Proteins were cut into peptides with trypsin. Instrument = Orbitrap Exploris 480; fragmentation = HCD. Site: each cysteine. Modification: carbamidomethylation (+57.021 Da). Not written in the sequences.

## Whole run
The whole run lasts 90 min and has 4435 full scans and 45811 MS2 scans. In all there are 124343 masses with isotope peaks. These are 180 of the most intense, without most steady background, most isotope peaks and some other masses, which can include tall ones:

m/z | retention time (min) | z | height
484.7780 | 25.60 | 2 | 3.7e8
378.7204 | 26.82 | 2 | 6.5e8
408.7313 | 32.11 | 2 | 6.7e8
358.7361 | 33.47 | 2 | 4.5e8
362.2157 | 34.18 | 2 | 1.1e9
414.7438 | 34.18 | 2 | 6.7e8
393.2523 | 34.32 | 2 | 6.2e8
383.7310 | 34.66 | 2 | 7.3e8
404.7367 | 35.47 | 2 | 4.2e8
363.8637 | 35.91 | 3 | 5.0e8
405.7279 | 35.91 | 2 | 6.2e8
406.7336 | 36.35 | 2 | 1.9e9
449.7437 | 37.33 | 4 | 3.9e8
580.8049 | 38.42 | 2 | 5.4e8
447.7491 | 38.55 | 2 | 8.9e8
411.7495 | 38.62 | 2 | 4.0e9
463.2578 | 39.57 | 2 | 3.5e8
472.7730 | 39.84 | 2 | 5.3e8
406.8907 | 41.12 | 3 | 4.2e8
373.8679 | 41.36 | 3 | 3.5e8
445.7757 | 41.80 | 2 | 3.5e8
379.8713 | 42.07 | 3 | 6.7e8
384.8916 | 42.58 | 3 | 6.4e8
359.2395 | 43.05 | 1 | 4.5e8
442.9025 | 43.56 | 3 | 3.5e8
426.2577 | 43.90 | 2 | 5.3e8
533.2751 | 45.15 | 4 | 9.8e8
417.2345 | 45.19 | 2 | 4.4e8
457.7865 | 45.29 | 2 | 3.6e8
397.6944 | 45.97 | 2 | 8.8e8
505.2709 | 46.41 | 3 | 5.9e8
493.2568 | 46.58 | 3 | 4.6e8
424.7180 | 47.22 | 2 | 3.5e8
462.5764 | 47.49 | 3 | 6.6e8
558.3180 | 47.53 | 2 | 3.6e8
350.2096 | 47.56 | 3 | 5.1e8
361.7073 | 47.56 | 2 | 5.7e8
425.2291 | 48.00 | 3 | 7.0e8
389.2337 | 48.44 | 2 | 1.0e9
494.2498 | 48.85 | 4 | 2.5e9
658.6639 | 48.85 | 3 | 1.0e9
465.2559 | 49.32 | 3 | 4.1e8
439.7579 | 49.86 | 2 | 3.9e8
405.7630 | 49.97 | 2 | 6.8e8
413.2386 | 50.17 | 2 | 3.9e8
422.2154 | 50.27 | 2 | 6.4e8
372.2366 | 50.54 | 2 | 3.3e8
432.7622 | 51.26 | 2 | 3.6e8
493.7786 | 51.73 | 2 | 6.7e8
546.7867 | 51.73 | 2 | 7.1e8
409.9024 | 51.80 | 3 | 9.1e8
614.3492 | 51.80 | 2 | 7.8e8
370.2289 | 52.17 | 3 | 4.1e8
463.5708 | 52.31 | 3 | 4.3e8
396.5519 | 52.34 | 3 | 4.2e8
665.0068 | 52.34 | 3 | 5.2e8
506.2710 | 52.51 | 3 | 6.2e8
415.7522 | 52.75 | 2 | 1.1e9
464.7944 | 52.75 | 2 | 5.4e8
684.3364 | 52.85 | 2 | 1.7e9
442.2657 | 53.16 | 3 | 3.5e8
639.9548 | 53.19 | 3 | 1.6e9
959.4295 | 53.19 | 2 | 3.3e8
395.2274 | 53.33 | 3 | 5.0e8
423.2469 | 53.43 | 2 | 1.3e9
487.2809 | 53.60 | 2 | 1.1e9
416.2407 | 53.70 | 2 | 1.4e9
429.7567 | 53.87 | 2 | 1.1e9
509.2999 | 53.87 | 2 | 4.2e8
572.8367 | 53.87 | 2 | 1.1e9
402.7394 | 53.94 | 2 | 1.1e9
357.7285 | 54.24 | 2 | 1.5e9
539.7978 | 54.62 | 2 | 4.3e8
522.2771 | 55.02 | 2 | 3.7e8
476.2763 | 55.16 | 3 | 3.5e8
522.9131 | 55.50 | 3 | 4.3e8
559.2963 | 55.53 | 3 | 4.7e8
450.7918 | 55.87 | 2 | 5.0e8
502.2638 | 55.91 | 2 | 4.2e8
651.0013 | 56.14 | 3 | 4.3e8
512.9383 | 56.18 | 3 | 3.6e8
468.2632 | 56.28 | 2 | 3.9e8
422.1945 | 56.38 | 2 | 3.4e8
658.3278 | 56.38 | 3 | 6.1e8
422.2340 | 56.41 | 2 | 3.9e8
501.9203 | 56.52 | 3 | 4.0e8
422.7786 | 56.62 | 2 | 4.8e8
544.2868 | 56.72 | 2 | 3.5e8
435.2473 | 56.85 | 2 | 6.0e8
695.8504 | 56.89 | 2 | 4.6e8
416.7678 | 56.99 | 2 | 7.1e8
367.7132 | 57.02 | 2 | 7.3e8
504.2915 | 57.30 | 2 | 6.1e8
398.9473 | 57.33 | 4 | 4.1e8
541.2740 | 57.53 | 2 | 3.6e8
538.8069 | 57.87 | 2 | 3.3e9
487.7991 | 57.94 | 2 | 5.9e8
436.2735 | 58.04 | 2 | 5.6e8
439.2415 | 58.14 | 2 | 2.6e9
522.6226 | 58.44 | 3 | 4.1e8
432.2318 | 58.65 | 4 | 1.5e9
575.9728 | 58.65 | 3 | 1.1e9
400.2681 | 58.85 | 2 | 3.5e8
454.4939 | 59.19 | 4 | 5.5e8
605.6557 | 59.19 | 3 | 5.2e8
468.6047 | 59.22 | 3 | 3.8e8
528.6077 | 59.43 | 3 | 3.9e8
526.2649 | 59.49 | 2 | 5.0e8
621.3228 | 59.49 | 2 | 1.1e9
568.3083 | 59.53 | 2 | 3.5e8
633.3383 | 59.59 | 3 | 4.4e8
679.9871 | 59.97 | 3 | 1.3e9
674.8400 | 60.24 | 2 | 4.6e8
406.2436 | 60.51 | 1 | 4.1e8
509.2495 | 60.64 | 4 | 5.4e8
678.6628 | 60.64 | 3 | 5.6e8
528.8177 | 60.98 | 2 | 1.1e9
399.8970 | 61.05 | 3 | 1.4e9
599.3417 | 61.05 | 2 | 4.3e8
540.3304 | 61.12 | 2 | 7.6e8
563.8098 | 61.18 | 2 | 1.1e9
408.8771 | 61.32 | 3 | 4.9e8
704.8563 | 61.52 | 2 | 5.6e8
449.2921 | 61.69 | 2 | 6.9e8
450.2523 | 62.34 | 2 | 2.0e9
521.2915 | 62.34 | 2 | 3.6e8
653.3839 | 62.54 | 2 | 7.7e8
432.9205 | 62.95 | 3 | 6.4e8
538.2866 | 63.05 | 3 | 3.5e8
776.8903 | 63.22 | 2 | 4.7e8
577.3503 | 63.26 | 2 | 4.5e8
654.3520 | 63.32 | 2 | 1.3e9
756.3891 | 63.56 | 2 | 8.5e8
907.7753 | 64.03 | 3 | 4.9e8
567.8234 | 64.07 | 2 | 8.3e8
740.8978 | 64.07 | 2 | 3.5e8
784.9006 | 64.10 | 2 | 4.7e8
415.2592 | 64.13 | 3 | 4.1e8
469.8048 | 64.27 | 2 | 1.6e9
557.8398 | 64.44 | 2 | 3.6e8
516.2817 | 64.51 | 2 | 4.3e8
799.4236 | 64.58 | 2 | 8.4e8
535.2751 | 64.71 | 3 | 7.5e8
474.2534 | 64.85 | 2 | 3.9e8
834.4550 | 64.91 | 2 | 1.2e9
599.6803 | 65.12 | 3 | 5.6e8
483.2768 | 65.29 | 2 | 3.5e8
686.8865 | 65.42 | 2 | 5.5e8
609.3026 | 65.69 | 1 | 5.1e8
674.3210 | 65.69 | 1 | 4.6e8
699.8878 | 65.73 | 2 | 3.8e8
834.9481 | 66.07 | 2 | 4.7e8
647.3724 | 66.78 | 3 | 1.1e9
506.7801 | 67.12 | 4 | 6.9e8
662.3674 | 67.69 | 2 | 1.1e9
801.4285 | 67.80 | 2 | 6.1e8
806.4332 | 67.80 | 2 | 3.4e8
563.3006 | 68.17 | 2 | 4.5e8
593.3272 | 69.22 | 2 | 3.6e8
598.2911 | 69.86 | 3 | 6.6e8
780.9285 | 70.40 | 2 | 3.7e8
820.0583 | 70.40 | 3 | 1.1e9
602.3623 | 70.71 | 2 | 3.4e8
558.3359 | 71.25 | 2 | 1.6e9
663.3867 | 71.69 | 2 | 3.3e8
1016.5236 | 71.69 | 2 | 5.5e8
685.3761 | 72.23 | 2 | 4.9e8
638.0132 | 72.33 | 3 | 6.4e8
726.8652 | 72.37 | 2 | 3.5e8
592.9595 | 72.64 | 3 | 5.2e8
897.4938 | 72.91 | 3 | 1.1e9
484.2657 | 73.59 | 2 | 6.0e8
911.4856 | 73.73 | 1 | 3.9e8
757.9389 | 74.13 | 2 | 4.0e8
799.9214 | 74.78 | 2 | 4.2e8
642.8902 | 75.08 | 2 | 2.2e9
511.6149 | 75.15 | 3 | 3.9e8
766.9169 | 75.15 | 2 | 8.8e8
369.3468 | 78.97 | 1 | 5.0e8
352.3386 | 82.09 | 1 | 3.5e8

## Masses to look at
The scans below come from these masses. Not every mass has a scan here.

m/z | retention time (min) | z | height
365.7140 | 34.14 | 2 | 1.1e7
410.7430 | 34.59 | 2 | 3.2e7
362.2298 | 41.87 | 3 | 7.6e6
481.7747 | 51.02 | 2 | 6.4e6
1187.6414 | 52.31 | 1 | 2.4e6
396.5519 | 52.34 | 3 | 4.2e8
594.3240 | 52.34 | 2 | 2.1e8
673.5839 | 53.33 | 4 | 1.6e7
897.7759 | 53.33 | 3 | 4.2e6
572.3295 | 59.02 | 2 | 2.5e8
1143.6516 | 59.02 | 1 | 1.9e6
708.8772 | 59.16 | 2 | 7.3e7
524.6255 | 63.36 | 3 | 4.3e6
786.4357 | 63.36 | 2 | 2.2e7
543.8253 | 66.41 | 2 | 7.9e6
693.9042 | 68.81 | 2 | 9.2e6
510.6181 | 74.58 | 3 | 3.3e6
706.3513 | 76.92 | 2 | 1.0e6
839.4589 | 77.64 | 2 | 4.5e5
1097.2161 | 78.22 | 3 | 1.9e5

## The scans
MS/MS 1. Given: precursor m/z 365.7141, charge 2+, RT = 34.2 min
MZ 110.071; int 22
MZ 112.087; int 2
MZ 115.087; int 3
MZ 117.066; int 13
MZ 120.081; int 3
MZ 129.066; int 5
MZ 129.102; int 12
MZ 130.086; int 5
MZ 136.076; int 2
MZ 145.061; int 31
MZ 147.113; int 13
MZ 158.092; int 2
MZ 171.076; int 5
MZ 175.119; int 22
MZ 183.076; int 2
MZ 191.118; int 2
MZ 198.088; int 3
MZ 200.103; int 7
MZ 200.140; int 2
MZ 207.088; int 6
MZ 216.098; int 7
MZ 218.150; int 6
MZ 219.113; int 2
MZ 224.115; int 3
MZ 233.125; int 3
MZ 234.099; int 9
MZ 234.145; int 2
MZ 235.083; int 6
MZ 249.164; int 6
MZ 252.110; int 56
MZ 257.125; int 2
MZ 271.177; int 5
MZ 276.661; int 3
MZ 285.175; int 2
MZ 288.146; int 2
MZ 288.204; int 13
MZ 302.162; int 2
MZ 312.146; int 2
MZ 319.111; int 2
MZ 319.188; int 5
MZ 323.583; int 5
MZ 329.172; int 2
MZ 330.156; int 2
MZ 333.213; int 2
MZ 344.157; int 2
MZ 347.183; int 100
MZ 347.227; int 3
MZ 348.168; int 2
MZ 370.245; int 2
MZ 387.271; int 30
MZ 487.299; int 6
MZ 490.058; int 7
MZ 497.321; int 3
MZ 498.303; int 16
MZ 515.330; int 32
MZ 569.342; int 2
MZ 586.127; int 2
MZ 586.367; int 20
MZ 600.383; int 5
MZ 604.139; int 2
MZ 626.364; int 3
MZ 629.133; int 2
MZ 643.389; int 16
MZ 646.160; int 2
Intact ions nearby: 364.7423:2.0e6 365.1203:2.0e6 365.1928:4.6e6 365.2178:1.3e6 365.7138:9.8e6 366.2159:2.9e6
Peak labels: 175.12 = y1, 288.20 = y2, 387.27 = y3, 515.33 = y4, 586.37 = y5, 643.39 = y6, 145.06 = b2, 216.10 = b3, 344.16 = b4, 158.09 = y1-NH3, 271.18 = y2-NH3, 370.25 = y3-NH3, 497.32 = y4-H2O, 498.30 = y4-NH3, 569.34 = y5-NH3, 285.18 = y5-NH3++, 626.36 = y6-NH3, 198.09 = b3-H2O, 117.07 = a2, 257.13 = int. GAQ, 112.09 = immonium R-NH3
Proposed sequence: SGAQVIR (very high, 99%)

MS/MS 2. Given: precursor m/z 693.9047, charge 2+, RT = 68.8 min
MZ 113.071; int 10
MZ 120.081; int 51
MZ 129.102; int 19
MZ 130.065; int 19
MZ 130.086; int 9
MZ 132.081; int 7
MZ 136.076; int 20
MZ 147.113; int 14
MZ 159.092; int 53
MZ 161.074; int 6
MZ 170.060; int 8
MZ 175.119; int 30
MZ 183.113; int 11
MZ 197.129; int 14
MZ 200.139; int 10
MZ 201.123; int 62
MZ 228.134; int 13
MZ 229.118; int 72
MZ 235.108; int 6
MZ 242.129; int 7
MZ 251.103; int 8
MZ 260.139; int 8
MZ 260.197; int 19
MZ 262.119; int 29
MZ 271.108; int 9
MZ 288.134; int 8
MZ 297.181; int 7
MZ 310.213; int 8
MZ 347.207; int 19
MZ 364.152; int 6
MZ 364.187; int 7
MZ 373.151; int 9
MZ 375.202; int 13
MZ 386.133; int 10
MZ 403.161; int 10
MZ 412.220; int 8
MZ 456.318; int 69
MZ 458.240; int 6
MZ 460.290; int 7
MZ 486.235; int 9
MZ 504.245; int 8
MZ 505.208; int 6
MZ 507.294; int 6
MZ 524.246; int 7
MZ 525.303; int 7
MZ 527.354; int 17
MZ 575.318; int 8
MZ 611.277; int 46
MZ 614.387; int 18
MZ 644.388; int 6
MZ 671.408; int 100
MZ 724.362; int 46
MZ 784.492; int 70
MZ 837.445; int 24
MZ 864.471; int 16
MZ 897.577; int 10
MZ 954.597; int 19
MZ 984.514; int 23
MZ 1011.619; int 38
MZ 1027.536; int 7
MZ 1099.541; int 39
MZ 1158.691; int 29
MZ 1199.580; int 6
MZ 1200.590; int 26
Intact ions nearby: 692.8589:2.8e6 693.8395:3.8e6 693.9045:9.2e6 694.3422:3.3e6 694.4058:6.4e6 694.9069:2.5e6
Peak labels: 147.11 = y1, 260.20 = y2, 456.32 = y4, 527.35 = y5, 614.39 = y6, 671.41 = y7, 784.49 = y8, 897.58 = y9, 954.60 = y10, 1011.62 = y11, 1158.69 = y12, 229.12 = b2, 129.10 = y1-H2O, 130.09 = y1-NH3, 201.12 = a2, 197.13 = int. PV, 228.13 = int. GGL, 262.12 = int. FGG, 310.21 = int. PVI, 375.20 = int. FGGL, 120.08 = immonium F
Proposed sequence: VEFGGLLGSAPVIK (very high, 99%)
Probably mixed in: WTDFLISYADR [z=2] - 175.12 = y1, 288.13 = b2, 403.16 = b3, 524.25 = y4, 611.28 = y5, 724.36 = y6, 837.45 = y7, 984.51 = y8, 1099.54 = y9, 1200.59 = y10

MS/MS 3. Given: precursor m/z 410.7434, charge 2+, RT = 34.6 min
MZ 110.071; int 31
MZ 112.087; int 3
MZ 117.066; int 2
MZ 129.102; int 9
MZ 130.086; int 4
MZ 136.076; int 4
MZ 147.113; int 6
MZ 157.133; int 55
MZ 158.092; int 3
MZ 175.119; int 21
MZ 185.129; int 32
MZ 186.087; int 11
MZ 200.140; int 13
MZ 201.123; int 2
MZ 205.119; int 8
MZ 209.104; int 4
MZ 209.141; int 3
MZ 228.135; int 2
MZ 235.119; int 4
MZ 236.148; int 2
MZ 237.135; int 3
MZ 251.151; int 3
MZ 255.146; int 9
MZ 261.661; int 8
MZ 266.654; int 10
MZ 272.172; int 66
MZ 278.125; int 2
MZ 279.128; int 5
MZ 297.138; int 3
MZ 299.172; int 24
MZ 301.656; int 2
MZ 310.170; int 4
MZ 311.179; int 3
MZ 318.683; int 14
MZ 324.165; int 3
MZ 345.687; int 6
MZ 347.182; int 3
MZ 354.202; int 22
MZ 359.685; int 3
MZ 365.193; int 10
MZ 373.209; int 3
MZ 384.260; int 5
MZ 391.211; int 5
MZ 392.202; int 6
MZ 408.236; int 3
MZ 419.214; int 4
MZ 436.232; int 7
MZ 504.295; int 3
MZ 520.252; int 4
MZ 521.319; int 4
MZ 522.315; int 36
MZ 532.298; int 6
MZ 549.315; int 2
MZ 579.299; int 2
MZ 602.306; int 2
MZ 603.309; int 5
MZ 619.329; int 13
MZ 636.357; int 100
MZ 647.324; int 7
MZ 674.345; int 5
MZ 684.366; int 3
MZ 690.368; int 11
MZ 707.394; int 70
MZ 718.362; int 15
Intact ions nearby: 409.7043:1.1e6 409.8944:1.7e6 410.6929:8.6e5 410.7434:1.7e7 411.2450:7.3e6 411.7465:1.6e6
Peak labels: 175.12 = y1, 272.17 = y2, 522.32 = y4, 261.66 = y4++, 636.36 = y5, 318.68 = y5++, 707.39 = y6, 354.20 = y6++, 185.13 = b2, 299.17 = b3, 549.32 = b5, 158.09 = y1-NH3, 255.15 = y2-NH3, 392.20 = y3-NH3, 619.33 = y5-NH3, 310.17 = y5-NH3++, 690.37 = y6-NH3, 345.69 = y6-NH3++, 157.13 = a2, 521.32 = a5, 186.09 = int. AN, 200.14 = int. NI-CO, 228.14 = int. NI, 235.12 = int. HP, 251.15 = int. IH, 365.19 = int. NIH, 436.23 = int. ANIH, 110.07 = immonium H, 112.09 = immonium R-NH3
Proposed sequence: LANIHPR (moderate, 70%)

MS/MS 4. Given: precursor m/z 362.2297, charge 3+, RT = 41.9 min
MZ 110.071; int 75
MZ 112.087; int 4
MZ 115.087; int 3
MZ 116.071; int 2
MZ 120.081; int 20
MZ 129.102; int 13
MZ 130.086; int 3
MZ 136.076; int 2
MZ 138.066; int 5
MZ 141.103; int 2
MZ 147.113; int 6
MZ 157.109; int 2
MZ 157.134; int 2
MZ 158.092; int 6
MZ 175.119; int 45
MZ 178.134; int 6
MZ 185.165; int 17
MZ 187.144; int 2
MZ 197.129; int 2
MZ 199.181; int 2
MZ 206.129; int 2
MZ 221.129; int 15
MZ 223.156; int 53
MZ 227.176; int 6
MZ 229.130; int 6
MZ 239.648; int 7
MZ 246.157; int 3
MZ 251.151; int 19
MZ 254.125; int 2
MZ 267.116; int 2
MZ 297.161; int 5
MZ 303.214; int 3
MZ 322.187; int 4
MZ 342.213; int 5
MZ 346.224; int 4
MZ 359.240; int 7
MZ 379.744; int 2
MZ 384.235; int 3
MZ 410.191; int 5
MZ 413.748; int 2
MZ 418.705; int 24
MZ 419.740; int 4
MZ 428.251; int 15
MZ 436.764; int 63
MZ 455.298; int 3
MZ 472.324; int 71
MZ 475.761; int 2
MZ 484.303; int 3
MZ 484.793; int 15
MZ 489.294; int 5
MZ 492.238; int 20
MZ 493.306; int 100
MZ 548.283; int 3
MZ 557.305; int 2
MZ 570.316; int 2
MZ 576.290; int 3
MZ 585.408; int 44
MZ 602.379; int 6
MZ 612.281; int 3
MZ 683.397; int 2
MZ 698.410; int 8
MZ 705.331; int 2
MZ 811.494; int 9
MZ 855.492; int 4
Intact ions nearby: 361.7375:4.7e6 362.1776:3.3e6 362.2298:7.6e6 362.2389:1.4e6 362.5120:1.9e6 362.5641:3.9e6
Peak labels: 175.12 = y1, 303.21 = y2, 489.29 = y3, 602.38 = y4, 379.74 = y5++, 436.76 = y6++, 493.31 = y7++, 157.11 = y1-H2O, 158.09 = y1-NH3, 855.49 = y6-NH3, 428.25 = y6-NH3++, 484.79 = y7-NH3++, 185.17 = a2, 384.24 = int. INR, 570.32 = int. NRLW, 112.09 = immonium R-NH3
Proposed sequence: VINRLWKR (very high, 99%)

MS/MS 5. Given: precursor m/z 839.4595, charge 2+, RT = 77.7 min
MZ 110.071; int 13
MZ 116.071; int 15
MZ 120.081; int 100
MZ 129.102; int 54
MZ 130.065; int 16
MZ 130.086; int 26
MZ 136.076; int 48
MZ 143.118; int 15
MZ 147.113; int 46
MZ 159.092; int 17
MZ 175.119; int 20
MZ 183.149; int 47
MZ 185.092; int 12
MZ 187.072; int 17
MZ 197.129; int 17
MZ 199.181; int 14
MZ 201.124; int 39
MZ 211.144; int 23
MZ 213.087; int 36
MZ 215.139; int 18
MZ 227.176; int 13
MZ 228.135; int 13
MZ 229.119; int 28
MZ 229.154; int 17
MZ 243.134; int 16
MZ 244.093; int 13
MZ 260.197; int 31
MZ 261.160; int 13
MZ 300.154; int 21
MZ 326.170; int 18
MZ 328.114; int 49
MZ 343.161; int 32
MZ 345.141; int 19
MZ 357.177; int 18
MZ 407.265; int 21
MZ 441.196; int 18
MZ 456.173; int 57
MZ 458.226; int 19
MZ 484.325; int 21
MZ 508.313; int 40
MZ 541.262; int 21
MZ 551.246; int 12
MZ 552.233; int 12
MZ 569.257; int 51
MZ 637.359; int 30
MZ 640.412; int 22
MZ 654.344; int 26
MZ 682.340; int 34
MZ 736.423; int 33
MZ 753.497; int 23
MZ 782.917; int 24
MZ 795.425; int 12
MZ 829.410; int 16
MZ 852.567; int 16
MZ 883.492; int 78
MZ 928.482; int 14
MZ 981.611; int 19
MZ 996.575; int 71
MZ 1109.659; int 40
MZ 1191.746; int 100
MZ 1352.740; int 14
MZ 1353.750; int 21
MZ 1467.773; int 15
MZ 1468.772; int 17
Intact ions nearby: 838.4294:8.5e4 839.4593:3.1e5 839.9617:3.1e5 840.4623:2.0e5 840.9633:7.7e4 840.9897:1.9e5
Peak labels: 147.11 = y1, 260.20 = y2, 407.27 = y3, 508.31 = y4, 637.36 = y5, 736.42 = y6, 883.49 = y7, 996.58 = y8, 1109.66 = y9, 1352.74 = y11, 1467.77 = y12, 782.92 = y13++, 211.14 = b2, 326.17 = b3, 441.20 = b4, 569.26 = b5, 682.34 = b6, 795.43 = b7, 129.10 = y1-H2O, 130.09 = y1-NH3, 551.25 = b5-H2O, 552.23 = b5-NH3, 183.15 = a2, 541.26 = a5, 654.34 = a6, 185.09 = int. PD-CO, 199.18 = int. LL-CO, 201.12 = int. VE-CO, 213.09 = int. PD, 227.18 = int. LL, 229.12 = int. VE, 244.09 = int. DQ, 261.16 = int. LF, 328.11 = int. PDD, 357.18 = int. DQL, 456.17 = int. PDDQ, 120.08 = immonium F, 1353.75 = y11 isotope, 1468.77 = y12 isotope
Proposed sequence: LPDDQLLFVETFLK (very high, 99%)

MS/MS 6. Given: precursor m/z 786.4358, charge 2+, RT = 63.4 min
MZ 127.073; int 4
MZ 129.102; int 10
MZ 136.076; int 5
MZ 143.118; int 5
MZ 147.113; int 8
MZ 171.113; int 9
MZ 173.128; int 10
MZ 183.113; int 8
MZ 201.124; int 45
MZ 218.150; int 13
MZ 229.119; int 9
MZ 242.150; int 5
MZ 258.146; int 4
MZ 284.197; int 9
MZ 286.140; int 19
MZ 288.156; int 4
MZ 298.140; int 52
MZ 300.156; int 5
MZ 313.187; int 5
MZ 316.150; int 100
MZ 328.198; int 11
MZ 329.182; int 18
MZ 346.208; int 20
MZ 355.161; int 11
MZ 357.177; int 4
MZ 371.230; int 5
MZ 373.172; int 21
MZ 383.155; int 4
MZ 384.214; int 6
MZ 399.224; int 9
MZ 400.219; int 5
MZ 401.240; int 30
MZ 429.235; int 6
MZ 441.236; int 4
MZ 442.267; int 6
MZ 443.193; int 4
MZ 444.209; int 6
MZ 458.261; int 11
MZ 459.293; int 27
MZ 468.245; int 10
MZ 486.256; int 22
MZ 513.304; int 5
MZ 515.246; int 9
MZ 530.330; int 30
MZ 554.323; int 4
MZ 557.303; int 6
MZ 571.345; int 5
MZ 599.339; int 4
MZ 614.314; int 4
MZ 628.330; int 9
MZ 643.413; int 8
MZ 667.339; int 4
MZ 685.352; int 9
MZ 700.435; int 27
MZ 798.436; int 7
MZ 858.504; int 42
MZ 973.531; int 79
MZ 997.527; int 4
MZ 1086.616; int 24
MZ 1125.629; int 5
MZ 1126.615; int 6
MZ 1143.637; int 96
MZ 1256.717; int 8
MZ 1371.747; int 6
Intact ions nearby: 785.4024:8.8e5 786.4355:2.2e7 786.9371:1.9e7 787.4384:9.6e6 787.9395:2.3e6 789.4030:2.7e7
Peak labels: 147.11 = y1, 218.15 = y2, 346.21 = y3, 459.29 = y4, 530.33 = y5, 643.41 = y6, 700.44 = y7, 858.50 = y9, 973.53 = y10, 1086.62 = y11, 1143.64 = y12, 1256.72 = y13, 1371.75 = y14, 201.12 = b2, 316.15 = b3, 429.24 = b4, 486.26 = b5, 599.34 = b6, 129.10 = y1-H2O, 328.20 = y3-H2O, 329.18 = y3-NH3, 442.27 = y4-NH3, 513.30 = y5-NH3, 1125.63 = y12-H2O, 1126.62 = y12-NH3, 183.11 = b2-H2O, 298.14 = b3-H2O, 468.25 = b5-H2O, 173.13 = a2, 288.16 = a3, 401.24 = a4, 458.26 = a5, 571.35 = a6, 143.12 = int. IG-CO, 171.11 = int. IG, 229.12 = int. DI, 242.15 = int. LQ, 258.15 = int. SGL, 284.20 = int. IGL, 286.14 = int. DIG, 300.16 = int. LDA, 313.19 = int. ALQ, 357.18 = int. GLDA, 373.17 = int. SDIG, 399.22 = int. DIGL
Proposed sequence: LSDIGLDASGLALQAK (very high, 99%)

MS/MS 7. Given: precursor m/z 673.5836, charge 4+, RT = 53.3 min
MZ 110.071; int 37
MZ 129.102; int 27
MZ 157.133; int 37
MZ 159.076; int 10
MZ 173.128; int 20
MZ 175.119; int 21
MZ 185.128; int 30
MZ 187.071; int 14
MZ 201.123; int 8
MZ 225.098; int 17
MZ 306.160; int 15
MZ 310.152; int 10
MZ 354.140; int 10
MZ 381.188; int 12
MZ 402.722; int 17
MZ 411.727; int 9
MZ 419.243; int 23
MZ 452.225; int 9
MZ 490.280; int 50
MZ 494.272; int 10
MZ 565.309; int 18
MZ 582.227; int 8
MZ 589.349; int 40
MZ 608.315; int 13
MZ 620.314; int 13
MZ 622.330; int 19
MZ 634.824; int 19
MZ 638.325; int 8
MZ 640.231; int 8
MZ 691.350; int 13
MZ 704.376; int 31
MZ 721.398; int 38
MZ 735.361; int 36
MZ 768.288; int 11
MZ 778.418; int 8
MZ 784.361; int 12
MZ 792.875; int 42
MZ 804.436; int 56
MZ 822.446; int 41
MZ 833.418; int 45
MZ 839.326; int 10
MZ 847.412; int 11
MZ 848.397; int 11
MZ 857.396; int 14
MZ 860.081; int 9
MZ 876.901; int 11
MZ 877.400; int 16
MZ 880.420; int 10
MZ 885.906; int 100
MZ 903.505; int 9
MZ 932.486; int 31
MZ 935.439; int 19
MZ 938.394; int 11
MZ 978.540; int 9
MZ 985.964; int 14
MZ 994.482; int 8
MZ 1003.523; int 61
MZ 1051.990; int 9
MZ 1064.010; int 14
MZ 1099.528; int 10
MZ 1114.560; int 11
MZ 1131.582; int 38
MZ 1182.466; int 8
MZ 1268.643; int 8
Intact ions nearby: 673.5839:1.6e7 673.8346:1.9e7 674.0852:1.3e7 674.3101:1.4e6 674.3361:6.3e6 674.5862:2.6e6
Peak labels: 175.12 = y1, 306.16 = y2, 419.24 = y3, 490.28 = y4, 589.35 = y5, 704.38 = y6, 833.42 = y7, 932.49 = y8, 1003.52 = y9, 1131.58 = y10, 1268.64 = y11, 634.82 = y11++, 735.36 = y14++, 792.88 = y15++, 857.40 = y16++, 885.91 = y17++, 935.44 = y18++, 985.96 = y19++, 1064.01 = y21++, 1099.53 = y22++, 860.08 = y26+++, 185.13 = b2, 494.27 = b5, 565.31 = b6, 622.33 = b7, 721.40 = b8, 822.45 = b9, 411.73 = b9++, 978.54 = b11, 880.42 = b19++, 994.48 = b21++, 1051.99 = b22++, 1114.56 = y10-NH3, 784.36 = y15-NH3++, 848.40 = y16-H2O++, 876.90 = y17-H2O++, 877.40 = y17-NH3++, 804.44 = b9-H2O, 402.72 = b9-H2O++, 903.51 = b10-H2O, 157.13 = a2, 159.08 = int. GE-CO, 173.13 = int. VT-CO, 187.07 = int. GE, 201.12 = int. VT, 225.10 = int. SH, 310.15 = int. ATH, 381.19 = int. AATH, 110.07 = immonium H
Proposed sequence: IAATHAGVTVGEDGGSHQAVEDVAIMR (very high, 99%)

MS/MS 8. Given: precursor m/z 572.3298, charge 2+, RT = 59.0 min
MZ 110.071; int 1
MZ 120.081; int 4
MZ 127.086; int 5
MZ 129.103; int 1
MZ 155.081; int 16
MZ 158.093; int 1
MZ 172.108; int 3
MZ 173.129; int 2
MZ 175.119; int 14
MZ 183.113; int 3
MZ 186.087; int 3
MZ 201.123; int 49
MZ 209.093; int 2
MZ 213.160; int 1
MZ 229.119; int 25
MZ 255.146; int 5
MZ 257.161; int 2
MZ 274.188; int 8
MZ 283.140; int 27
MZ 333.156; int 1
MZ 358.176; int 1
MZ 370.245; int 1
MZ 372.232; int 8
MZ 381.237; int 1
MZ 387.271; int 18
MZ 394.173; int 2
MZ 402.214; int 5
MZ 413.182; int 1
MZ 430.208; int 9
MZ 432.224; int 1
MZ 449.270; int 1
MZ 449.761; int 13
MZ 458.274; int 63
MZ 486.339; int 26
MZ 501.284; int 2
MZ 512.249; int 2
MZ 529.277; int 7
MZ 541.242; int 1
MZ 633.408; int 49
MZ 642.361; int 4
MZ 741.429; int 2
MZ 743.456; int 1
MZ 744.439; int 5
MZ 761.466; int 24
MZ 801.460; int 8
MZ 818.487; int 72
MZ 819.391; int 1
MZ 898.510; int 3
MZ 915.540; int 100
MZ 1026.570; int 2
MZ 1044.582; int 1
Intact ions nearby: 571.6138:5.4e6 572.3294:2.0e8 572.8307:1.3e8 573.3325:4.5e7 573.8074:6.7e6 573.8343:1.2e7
Peak labels: 175.12 = y1, 274.19 = y2, 387.27 = y3, 486.34 = y4, 633.41 = y5, 761.47 = y6, 381.24 = y6++, 818.49 = y7, 915.54 = y8, 458.27 = y8++, 1044.58 = y9, 229.12 = b2, 158.09 = y1-NH3, 257.16 = y2-NH3, 370.25 = y3-NH3, 744.44 = y6-NH3, 801.46 = y7-NH3, 898.51 = y8-NH3, 449.76 = y8-NH3++, 1026.57 = y9-H2O, 201.12 = a2, 127.09 = int. PG-CO, 155.08 = int. PG, 186.09 = int. GQ, 213.16 = int. VI, 283.14 = int. PGQ, 333.16 = int. GQF, 430.21 = int. PGQF, 432.22 = int. GQFV, 529.28 = int. PGQFV, 642.36 = int. PGQFVI, 120.08 = immonium F
Proposed sequence: VEPGQFVIVR (very high, 99%)

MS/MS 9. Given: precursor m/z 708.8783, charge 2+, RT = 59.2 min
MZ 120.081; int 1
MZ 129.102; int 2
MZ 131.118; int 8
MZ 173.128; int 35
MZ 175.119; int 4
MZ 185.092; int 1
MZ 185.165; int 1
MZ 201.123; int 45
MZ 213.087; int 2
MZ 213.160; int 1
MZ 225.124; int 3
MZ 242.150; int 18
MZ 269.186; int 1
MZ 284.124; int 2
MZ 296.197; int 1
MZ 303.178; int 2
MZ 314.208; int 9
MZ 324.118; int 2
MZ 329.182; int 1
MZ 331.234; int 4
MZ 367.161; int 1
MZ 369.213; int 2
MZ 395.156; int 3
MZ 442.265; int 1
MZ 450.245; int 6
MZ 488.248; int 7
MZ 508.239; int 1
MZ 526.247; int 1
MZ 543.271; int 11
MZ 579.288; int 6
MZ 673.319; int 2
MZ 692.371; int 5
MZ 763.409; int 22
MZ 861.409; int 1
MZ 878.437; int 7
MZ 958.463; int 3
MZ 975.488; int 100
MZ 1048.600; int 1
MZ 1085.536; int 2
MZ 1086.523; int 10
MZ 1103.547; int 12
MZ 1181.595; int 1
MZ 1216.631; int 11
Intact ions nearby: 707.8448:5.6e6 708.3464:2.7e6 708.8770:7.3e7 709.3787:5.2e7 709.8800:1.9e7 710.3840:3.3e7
Peak labels: 175.12 = y1, 303.18 = y2, 450.25 = y3, 579.29 = y4, 692.37 = y5, 763.41 = y6, 878.44 = y7, 975.49 = y8, 488.25 = y8++, 1103.55 = y9, 1216.63 = y10, 201.12 = b2, 314.21 = b3, 442.27 = b4, 861.41 = y7-NH3, 958.46 = y8-NH3, 1085.54 = y9-H2O, 1086.52 = y9-NH3, 543.27 = y9-H2O++, 296.20 = b3-H2O, 173.13 = a2, 185.09 = int. PD-CO, 185.17 = int. VI-CO, 213.09 = int. PD, 213.16 = int. VI, 242.15 = int. IQ, 284.12 = int. PDA, 526.25 = int. PDALE, 673.32 = int. PDALEF, 120.08 = immonium F
Proposed sequence: TVIQPDALEFQR (very high, 99%)

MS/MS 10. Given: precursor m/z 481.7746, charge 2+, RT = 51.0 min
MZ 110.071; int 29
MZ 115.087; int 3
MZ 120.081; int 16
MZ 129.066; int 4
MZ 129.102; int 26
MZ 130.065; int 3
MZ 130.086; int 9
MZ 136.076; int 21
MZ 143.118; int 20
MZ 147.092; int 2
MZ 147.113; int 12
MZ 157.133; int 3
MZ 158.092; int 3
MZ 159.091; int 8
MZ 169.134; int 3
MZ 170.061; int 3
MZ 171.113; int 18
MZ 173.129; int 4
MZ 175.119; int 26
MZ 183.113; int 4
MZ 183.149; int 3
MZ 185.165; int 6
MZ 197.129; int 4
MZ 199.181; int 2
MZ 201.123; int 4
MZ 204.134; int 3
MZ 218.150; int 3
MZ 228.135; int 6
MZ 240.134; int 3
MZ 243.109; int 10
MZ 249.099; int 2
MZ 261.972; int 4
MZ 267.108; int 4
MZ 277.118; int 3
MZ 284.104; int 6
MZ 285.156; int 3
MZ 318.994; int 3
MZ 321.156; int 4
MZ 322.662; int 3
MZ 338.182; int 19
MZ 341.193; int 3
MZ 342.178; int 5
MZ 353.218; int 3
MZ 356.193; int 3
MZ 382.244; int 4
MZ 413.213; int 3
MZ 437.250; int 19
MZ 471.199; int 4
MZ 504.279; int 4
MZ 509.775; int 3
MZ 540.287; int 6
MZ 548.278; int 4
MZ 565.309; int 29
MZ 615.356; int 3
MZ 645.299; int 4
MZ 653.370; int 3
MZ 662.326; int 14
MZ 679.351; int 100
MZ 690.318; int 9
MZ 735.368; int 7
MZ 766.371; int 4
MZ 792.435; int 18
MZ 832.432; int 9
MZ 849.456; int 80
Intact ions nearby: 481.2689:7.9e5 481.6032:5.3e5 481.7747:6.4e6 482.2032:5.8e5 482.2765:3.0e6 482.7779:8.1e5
Peak labels: 175.12 = y1, 338.18 = y2, 437.25 = y3, 565.31 = y4, 679.35 = y5, 792.44 = y6, 849.46 = y7, 171.11 = b2, 158.09 = y1-NH3, 321.16 = y2-NH3, 548.28 = y4-NH3, 662.33 = y5-NH3, 832.43 = y7-NH3, 143.12 = a2, 228.14 = int. IN, 243.11 = int. NQ, 285.16 = int. GIN, 342.18 = int. NQV, 356.19 = int. INQ, 413.21 = int. GINQ, 136.08 = immonium Y
Proposed sequence: LGINQVYR (very high, 99%)

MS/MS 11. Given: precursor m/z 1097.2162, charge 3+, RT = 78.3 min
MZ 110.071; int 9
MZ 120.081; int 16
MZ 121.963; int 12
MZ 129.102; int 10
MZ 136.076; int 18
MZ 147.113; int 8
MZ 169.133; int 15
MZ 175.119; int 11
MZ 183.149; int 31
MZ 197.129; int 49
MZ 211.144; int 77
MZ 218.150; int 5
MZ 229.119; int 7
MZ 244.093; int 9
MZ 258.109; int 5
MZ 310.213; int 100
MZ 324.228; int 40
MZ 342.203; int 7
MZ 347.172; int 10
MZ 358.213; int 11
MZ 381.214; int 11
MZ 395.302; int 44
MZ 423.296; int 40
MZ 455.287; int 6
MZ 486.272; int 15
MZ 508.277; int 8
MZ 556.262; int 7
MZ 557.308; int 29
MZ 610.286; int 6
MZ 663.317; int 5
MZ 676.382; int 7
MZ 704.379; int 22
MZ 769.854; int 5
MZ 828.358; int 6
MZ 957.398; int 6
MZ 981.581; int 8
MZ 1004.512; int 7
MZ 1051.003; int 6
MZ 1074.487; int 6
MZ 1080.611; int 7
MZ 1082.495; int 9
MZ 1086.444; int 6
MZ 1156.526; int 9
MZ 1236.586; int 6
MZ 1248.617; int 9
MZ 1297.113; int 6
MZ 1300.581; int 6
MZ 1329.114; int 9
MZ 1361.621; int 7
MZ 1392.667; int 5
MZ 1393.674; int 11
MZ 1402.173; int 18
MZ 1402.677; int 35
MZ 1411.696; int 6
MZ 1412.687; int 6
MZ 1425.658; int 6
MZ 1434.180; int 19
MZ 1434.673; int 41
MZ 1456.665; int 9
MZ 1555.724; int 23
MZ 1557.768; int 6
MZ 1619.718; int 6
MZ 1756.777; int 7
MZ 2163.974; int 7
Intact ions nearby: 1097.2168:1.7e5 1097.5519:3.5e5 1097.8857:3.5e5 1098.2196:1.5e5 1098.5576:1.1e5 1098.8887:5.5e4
Peak labels: 147.11 = y1, 218.15 = y2, 381.21 = y3, 610.29 = y5, 828.36 = y7, 957.40 = y8, 1086.44 = y9, 1300.58 = y11, 1456.67 = y13, 1619.72 = y14, 1756.78 = y15, 2163.97 = y18, 1082.50 = y18++, 1329.11 = y22++, 1434.18 = y24++, 197.13 = b2, 310.21 = b3, 423.30 = b4, 129.10 = y1-H2O, 1392.67 = y13-CH4SO, 1555.72 = y14-CH4SO, 1297.11 = y22-CH4SO++, 1402.17 = y24-CH4SO++, 1425.66 = y24-NH3++, 169.13 = a2, 395.30 = a4, 324.23 = int. PLI, 347.17 = int. FQA, 358.21 = int. PIF, 486.27 = int. PIFQ, 557.31 = int. PIFQA, 704.38 = int. PIFQAF, 110.07 = immonium H, 120.08 = immonium F, 136.08 = immonium Y, 1402.68 = y24-CH4SO++ isotope, 1434.67 = y24++ isotope
Proposed sequence: VPLIPIFQAFPFYHYGVTLEEAM[+15.9949]NDYAK (very high, 99%)

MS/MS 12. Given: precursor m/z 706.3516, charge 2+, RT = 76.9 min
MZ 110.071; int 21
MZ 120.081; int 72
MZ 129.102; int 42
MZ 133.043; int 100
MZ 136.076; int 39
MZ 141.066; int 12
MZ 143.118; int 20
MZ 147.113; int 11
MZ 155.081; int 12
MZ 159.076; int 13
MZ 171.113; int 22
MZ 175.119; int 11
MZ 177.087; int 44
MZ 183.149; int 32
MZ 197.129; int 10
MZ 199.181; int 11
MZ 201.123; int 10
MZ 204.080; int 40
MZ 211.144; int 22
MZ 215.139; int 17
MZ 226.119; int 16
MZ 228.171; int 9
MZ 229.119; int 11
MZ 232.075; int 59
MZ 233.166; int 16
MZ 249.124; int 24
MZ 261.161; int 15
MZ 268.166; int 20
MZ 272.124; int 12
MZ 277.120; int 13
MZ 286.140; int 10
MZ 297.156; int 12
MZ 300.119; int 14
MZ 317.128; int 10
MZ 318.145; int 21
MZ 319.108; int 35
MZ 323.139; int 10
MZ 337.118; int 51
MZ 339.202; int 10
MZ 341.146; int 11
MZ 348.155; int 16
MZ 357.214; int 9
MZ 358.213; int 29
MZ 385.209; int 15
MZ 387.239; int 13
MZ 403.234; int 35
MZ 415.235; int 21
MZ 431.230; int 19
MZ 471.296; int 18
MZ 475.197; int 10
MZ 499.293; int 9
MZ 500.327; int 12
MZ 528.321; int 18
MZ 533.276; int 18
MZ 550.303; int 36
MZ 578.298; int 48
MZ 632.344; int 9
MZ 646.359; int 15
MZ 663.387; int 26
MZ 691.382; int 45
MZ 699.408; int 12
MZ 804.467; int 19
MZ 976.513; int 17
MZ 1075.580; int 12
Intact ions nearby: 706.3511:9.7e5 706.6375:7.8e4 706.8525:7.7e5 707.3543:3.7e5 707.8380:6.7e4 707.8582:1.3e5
Peak labels: 177.09 = y2, 337.12 = y3, 318.15 = b3, 431.23 = b4, 578.30 = b5, 691.38 = b6, 804.47 = b7, 976.51 = b9, 1075.58 = b10, 159.08 = y2-H2O, 319.11 = y3-H2O, 475.20 = y5-H2O, 403.23 = a4, 550.30 = a5, 663.39 = a6, 268.17 = int. GPL, 272.12 = int. DGV, 286.14 = int. LDG, 317.13 = int. GVC, 358.21 = int. PLF, 385.21 = int. LDGV, 415.24 = int. GPLF, 471.30 = int. PLFI, 699.41 = int. PLFILD, 120.08 = immonium F, 133.04 = immonium C(cam), 136.08 = immonium Y
Proposed sequence: YGPLFILDGVCAS (very high, 99%)

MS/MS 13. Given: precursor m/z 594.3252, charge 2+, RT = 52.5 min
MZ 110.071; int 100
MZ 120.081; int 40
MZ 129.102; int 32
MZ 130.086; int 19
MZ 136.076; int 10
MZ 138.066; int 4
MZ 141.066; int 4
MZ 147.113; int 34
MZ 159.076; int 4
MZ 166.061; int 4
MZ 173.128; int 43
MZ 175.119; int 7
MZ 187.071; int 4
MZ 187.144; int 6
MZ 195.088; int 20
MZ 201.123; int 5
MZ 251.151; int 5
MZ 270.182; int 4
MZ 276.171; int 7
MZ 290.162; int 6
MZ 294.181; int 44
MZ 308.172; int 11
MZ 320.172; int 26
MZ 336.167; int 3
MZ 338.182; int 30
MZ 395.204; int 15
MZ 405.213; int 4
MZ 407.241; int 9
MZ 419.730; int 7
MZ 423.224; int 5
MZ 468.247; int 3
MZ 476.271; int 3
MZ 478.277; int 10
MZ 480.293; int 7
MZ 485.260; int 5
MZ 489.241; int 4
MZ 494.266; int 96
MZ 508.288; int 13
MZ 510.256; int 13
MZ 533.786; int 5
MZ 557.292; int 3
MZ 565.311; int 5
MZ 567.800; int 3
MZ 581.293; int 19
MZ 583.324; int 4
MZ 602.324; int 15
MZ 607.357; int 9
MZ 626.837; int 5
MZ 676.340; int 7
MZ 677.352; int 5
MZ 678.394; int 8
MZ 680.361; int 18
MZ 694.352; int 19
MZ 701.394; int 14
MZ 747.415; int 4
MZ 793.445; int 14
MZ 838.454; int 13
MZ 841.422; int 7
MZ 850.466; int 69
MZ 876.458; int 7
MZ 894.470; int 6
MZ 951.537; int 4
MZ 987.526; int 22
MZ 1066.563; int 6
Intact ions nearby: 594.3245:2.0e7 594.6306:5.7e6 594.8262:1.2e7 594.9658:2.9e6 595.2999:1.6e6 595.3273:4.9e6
Peak labels: 147.11 = y1, 294.18 = y2, 423.22 = y3, 510.26 = y4, 581.29 = y5, 680.36 = y6, 793.45 = y7, 850.47 = y8, 987.53 = y9, 494.27 = y9++, 201.12 = b2, 338.18 = b3, 395.20 = b4, 508.29 = b5, 607.36 = b6, 678.39 = b7, 894.47 = b9, 129.10 = y1-H2O, 130.09 = y1-NH3, 276.17 = y2-H2O, 405.21 = y3-H2O, 485.26 = y9-H2O++, 320.17 = b3-H2O, 747.42 = b8-H2O, 876.46 = b9-H2O, 173.13 = a2, 480.29 = a5, 141.07 = int. AS-H2O, 159.08 = int. AS, 195.09 = int. HG, 251.15 = int. IH, 270.18 = int. GLV, 308.17 = int. IHG, 407.24 = int. HGLV, 110.07 = immonium H, 120.08 = immonium F
Proposed sequence: SIHGLVASEFK (very high, 99%)

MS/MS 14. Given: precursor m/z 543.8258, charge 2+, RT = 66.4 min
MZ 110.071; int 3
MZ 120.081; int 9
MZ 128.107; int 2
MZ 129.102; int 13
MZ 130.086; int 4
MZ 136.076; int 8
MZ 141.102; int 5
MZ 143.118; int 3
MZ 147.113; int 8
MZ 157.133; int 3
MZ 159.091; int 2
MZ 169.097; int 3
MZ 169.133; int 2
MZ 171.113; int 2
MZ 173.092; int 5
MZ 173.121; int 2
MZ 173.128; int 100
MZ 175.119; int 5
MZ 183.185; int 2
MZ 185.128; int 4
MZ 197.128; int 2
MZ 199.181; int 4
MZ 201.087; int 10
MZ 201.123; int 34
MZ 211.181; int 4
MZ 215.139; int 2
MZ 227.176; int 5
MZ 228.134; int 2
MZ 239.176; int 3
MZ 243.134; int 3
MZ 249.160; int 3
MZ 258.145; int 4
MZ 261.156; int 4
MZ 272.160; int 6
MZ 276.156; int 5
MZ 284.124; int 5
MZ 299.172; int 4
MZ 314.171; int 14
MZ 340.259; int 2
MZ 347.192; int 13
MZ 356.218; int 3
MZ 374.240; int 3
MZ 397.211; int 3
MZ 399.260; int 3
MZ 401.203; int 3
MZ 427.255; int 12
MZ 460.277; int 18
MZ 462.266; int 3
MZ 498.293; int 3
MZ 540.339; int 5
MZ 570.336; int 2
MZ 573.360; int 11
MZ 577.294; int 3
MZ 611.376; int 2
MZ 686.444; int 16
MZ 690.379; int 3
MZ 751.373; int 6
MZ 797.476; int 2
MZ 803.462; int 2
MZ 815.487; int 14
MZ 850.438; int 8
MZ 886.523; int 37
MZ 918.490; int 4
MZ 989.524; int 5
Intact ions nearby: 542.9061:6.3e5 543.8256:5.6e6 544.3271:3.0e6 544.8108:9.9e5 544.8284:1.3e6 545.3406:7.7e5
Peak labels: 147.11 = y1, 276.16 = y2, 347.19 = y3, 460.28 = y4, 573.36 = y5, 686.44 = y6, 815.49 = y7, 886.52 = y8, 201.12 = b2, 272.16 = b3, 401.20 = b4, 129.10 = y1-H2O, 130.09 = y1-NH3, 258.15 = y2-H2O, 797.48 = y7-H2O, 173.13 = a2, 157.13 = int. LA-CO, 173.09 = int. AE-CO, 185.13 = int. LA, 199.18 = int. LI-CO, 201.09 = int. AE, 215.14 = int. EL-CO, 227.18 = int. LI, 243.13 = int. EL, 314.17 = int. LAE, 340.26 = int. LIL, 356.22 = int. ELI, 427.26 = int. LAEL
Proposed sequence: SLAELILAEK (very high, 99%)

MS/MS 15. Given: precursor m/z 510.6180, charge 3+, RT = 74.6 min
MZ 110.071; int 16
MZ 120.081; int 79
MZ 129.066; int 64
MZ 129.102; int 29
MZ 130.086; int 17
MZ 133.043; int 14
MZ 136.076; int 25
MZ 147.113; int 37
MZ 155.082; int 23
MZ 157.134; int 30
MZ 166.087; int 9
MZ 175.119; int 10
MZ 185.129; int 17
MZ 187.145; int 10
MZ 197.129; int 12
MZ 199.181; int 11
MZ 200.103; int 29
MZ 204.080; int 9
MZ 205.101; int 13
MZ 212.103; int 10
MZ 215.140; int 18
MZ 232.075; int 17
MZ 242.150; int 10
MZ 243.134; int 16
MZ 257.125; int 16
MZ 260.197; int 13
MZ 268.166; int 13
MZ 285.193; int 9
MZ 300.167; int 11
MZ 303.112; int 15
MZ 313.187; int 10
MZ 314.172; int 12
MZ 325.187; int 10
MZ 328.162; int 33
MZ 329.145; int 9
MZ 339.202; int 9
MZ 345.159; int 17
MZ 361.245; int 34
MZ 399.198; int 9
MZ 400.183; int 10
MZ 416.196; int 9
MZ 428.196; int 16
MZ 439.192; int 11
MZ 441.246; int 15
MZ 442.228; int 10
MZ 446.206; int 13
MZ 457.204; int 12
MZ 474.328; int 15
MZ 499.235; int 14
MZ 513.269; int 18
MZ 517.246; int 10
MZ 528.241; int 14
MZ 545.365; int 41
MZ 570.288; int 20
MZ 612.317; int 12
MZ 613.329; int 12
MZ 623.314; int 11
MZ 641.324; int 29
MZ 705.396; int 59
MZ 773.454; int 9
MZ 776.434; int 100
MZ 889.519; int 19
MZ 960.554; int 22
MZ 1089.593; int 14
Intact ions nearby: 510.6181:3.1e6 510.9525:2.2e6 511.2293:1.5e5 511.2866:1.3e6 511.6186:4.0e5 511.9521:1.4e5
Peak labels: 147.11 = y1, 260.20 = y2, 361.25 = y3, 474.33 = y4, 545.37 = y5, 705.40 = y6, 776.43 = y7, 889.52 = y8, 960.55 = y9, 1089.59 = y10, 129.07 = b2, 200.10 = b3, 257.13 = b4, 328.16 = b5, 441.25 = b6, 570.29 = b7, 641.32 = b8, 129.10 = y1-H2O, 130.09 = y1-NH3, 623.31 = b8-H2O, 300.17 = a5, 613.33 = a8, 157.13 = int. AI-CO, 185.13 = int. AI, 187.15 = int. LT-CO, 197.13 = int. LT-H2O, 204.08 = int. AC-CO, 215.14 = int. LT, 232.08 = int. AC, 242.15 = int. GAI, 243.13 = int. IE, 303.11 = int. ACA, 313.19 = int. AGAI, 314.17 = int. AIE, 345.16 = int. IAC, 416.20 = int. AIAC, 446.21 = int. CALT, 133.04 = immonium C(cam)
Proposed sequence: GAAGAIEAIACALTIK (very high, 99%)

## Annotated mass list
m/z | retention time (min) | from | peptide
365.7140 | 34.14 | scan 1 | SGAQVIR
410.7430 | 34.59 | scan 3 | LANIHPR (uncertain)
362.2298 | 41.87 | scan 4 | VINRLWKR
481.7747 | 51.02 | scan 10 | LGINQVYR
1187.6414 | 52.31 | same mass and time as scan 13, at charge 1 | SIHGLVASEFK
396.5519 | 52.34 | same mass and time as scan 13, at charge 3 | SIHGLVASEFK
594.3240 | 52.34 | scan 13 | SIHGLVASEFK
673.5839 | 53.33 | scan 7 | IAATHAGVTVGEDGGSHQAVEDVAIMR
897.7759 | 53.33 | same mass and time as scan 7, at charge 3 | IAATHAGVTVGEDGGSHQAVEDVAIMR
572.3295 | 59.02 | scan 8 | VEPGQFVIVR
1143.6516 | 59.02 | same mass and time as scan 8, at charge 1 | VEPGQFVIVR
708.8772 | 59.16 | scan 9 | TVIQPDALEFQR
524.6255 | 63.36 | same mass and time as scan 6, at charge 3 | LSDIGLDASGLALQAK
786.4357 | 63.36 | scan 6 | LSDIGLDASGLALQAK
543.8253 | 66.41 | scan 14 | SLAELILAEK
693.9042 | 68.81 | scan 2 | VEFGGLLGSAPVIK
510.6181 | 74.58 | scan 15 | GAAGAIEAIACALTIK
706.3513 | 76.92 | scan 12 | YGPLFILDGVCAS
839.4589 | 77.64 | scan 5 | LPDDQLLFVETFLK
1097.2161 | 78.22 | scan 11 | VPLIPIFQAFPFYHYGVTLEEAM[+15.9949]NDYAK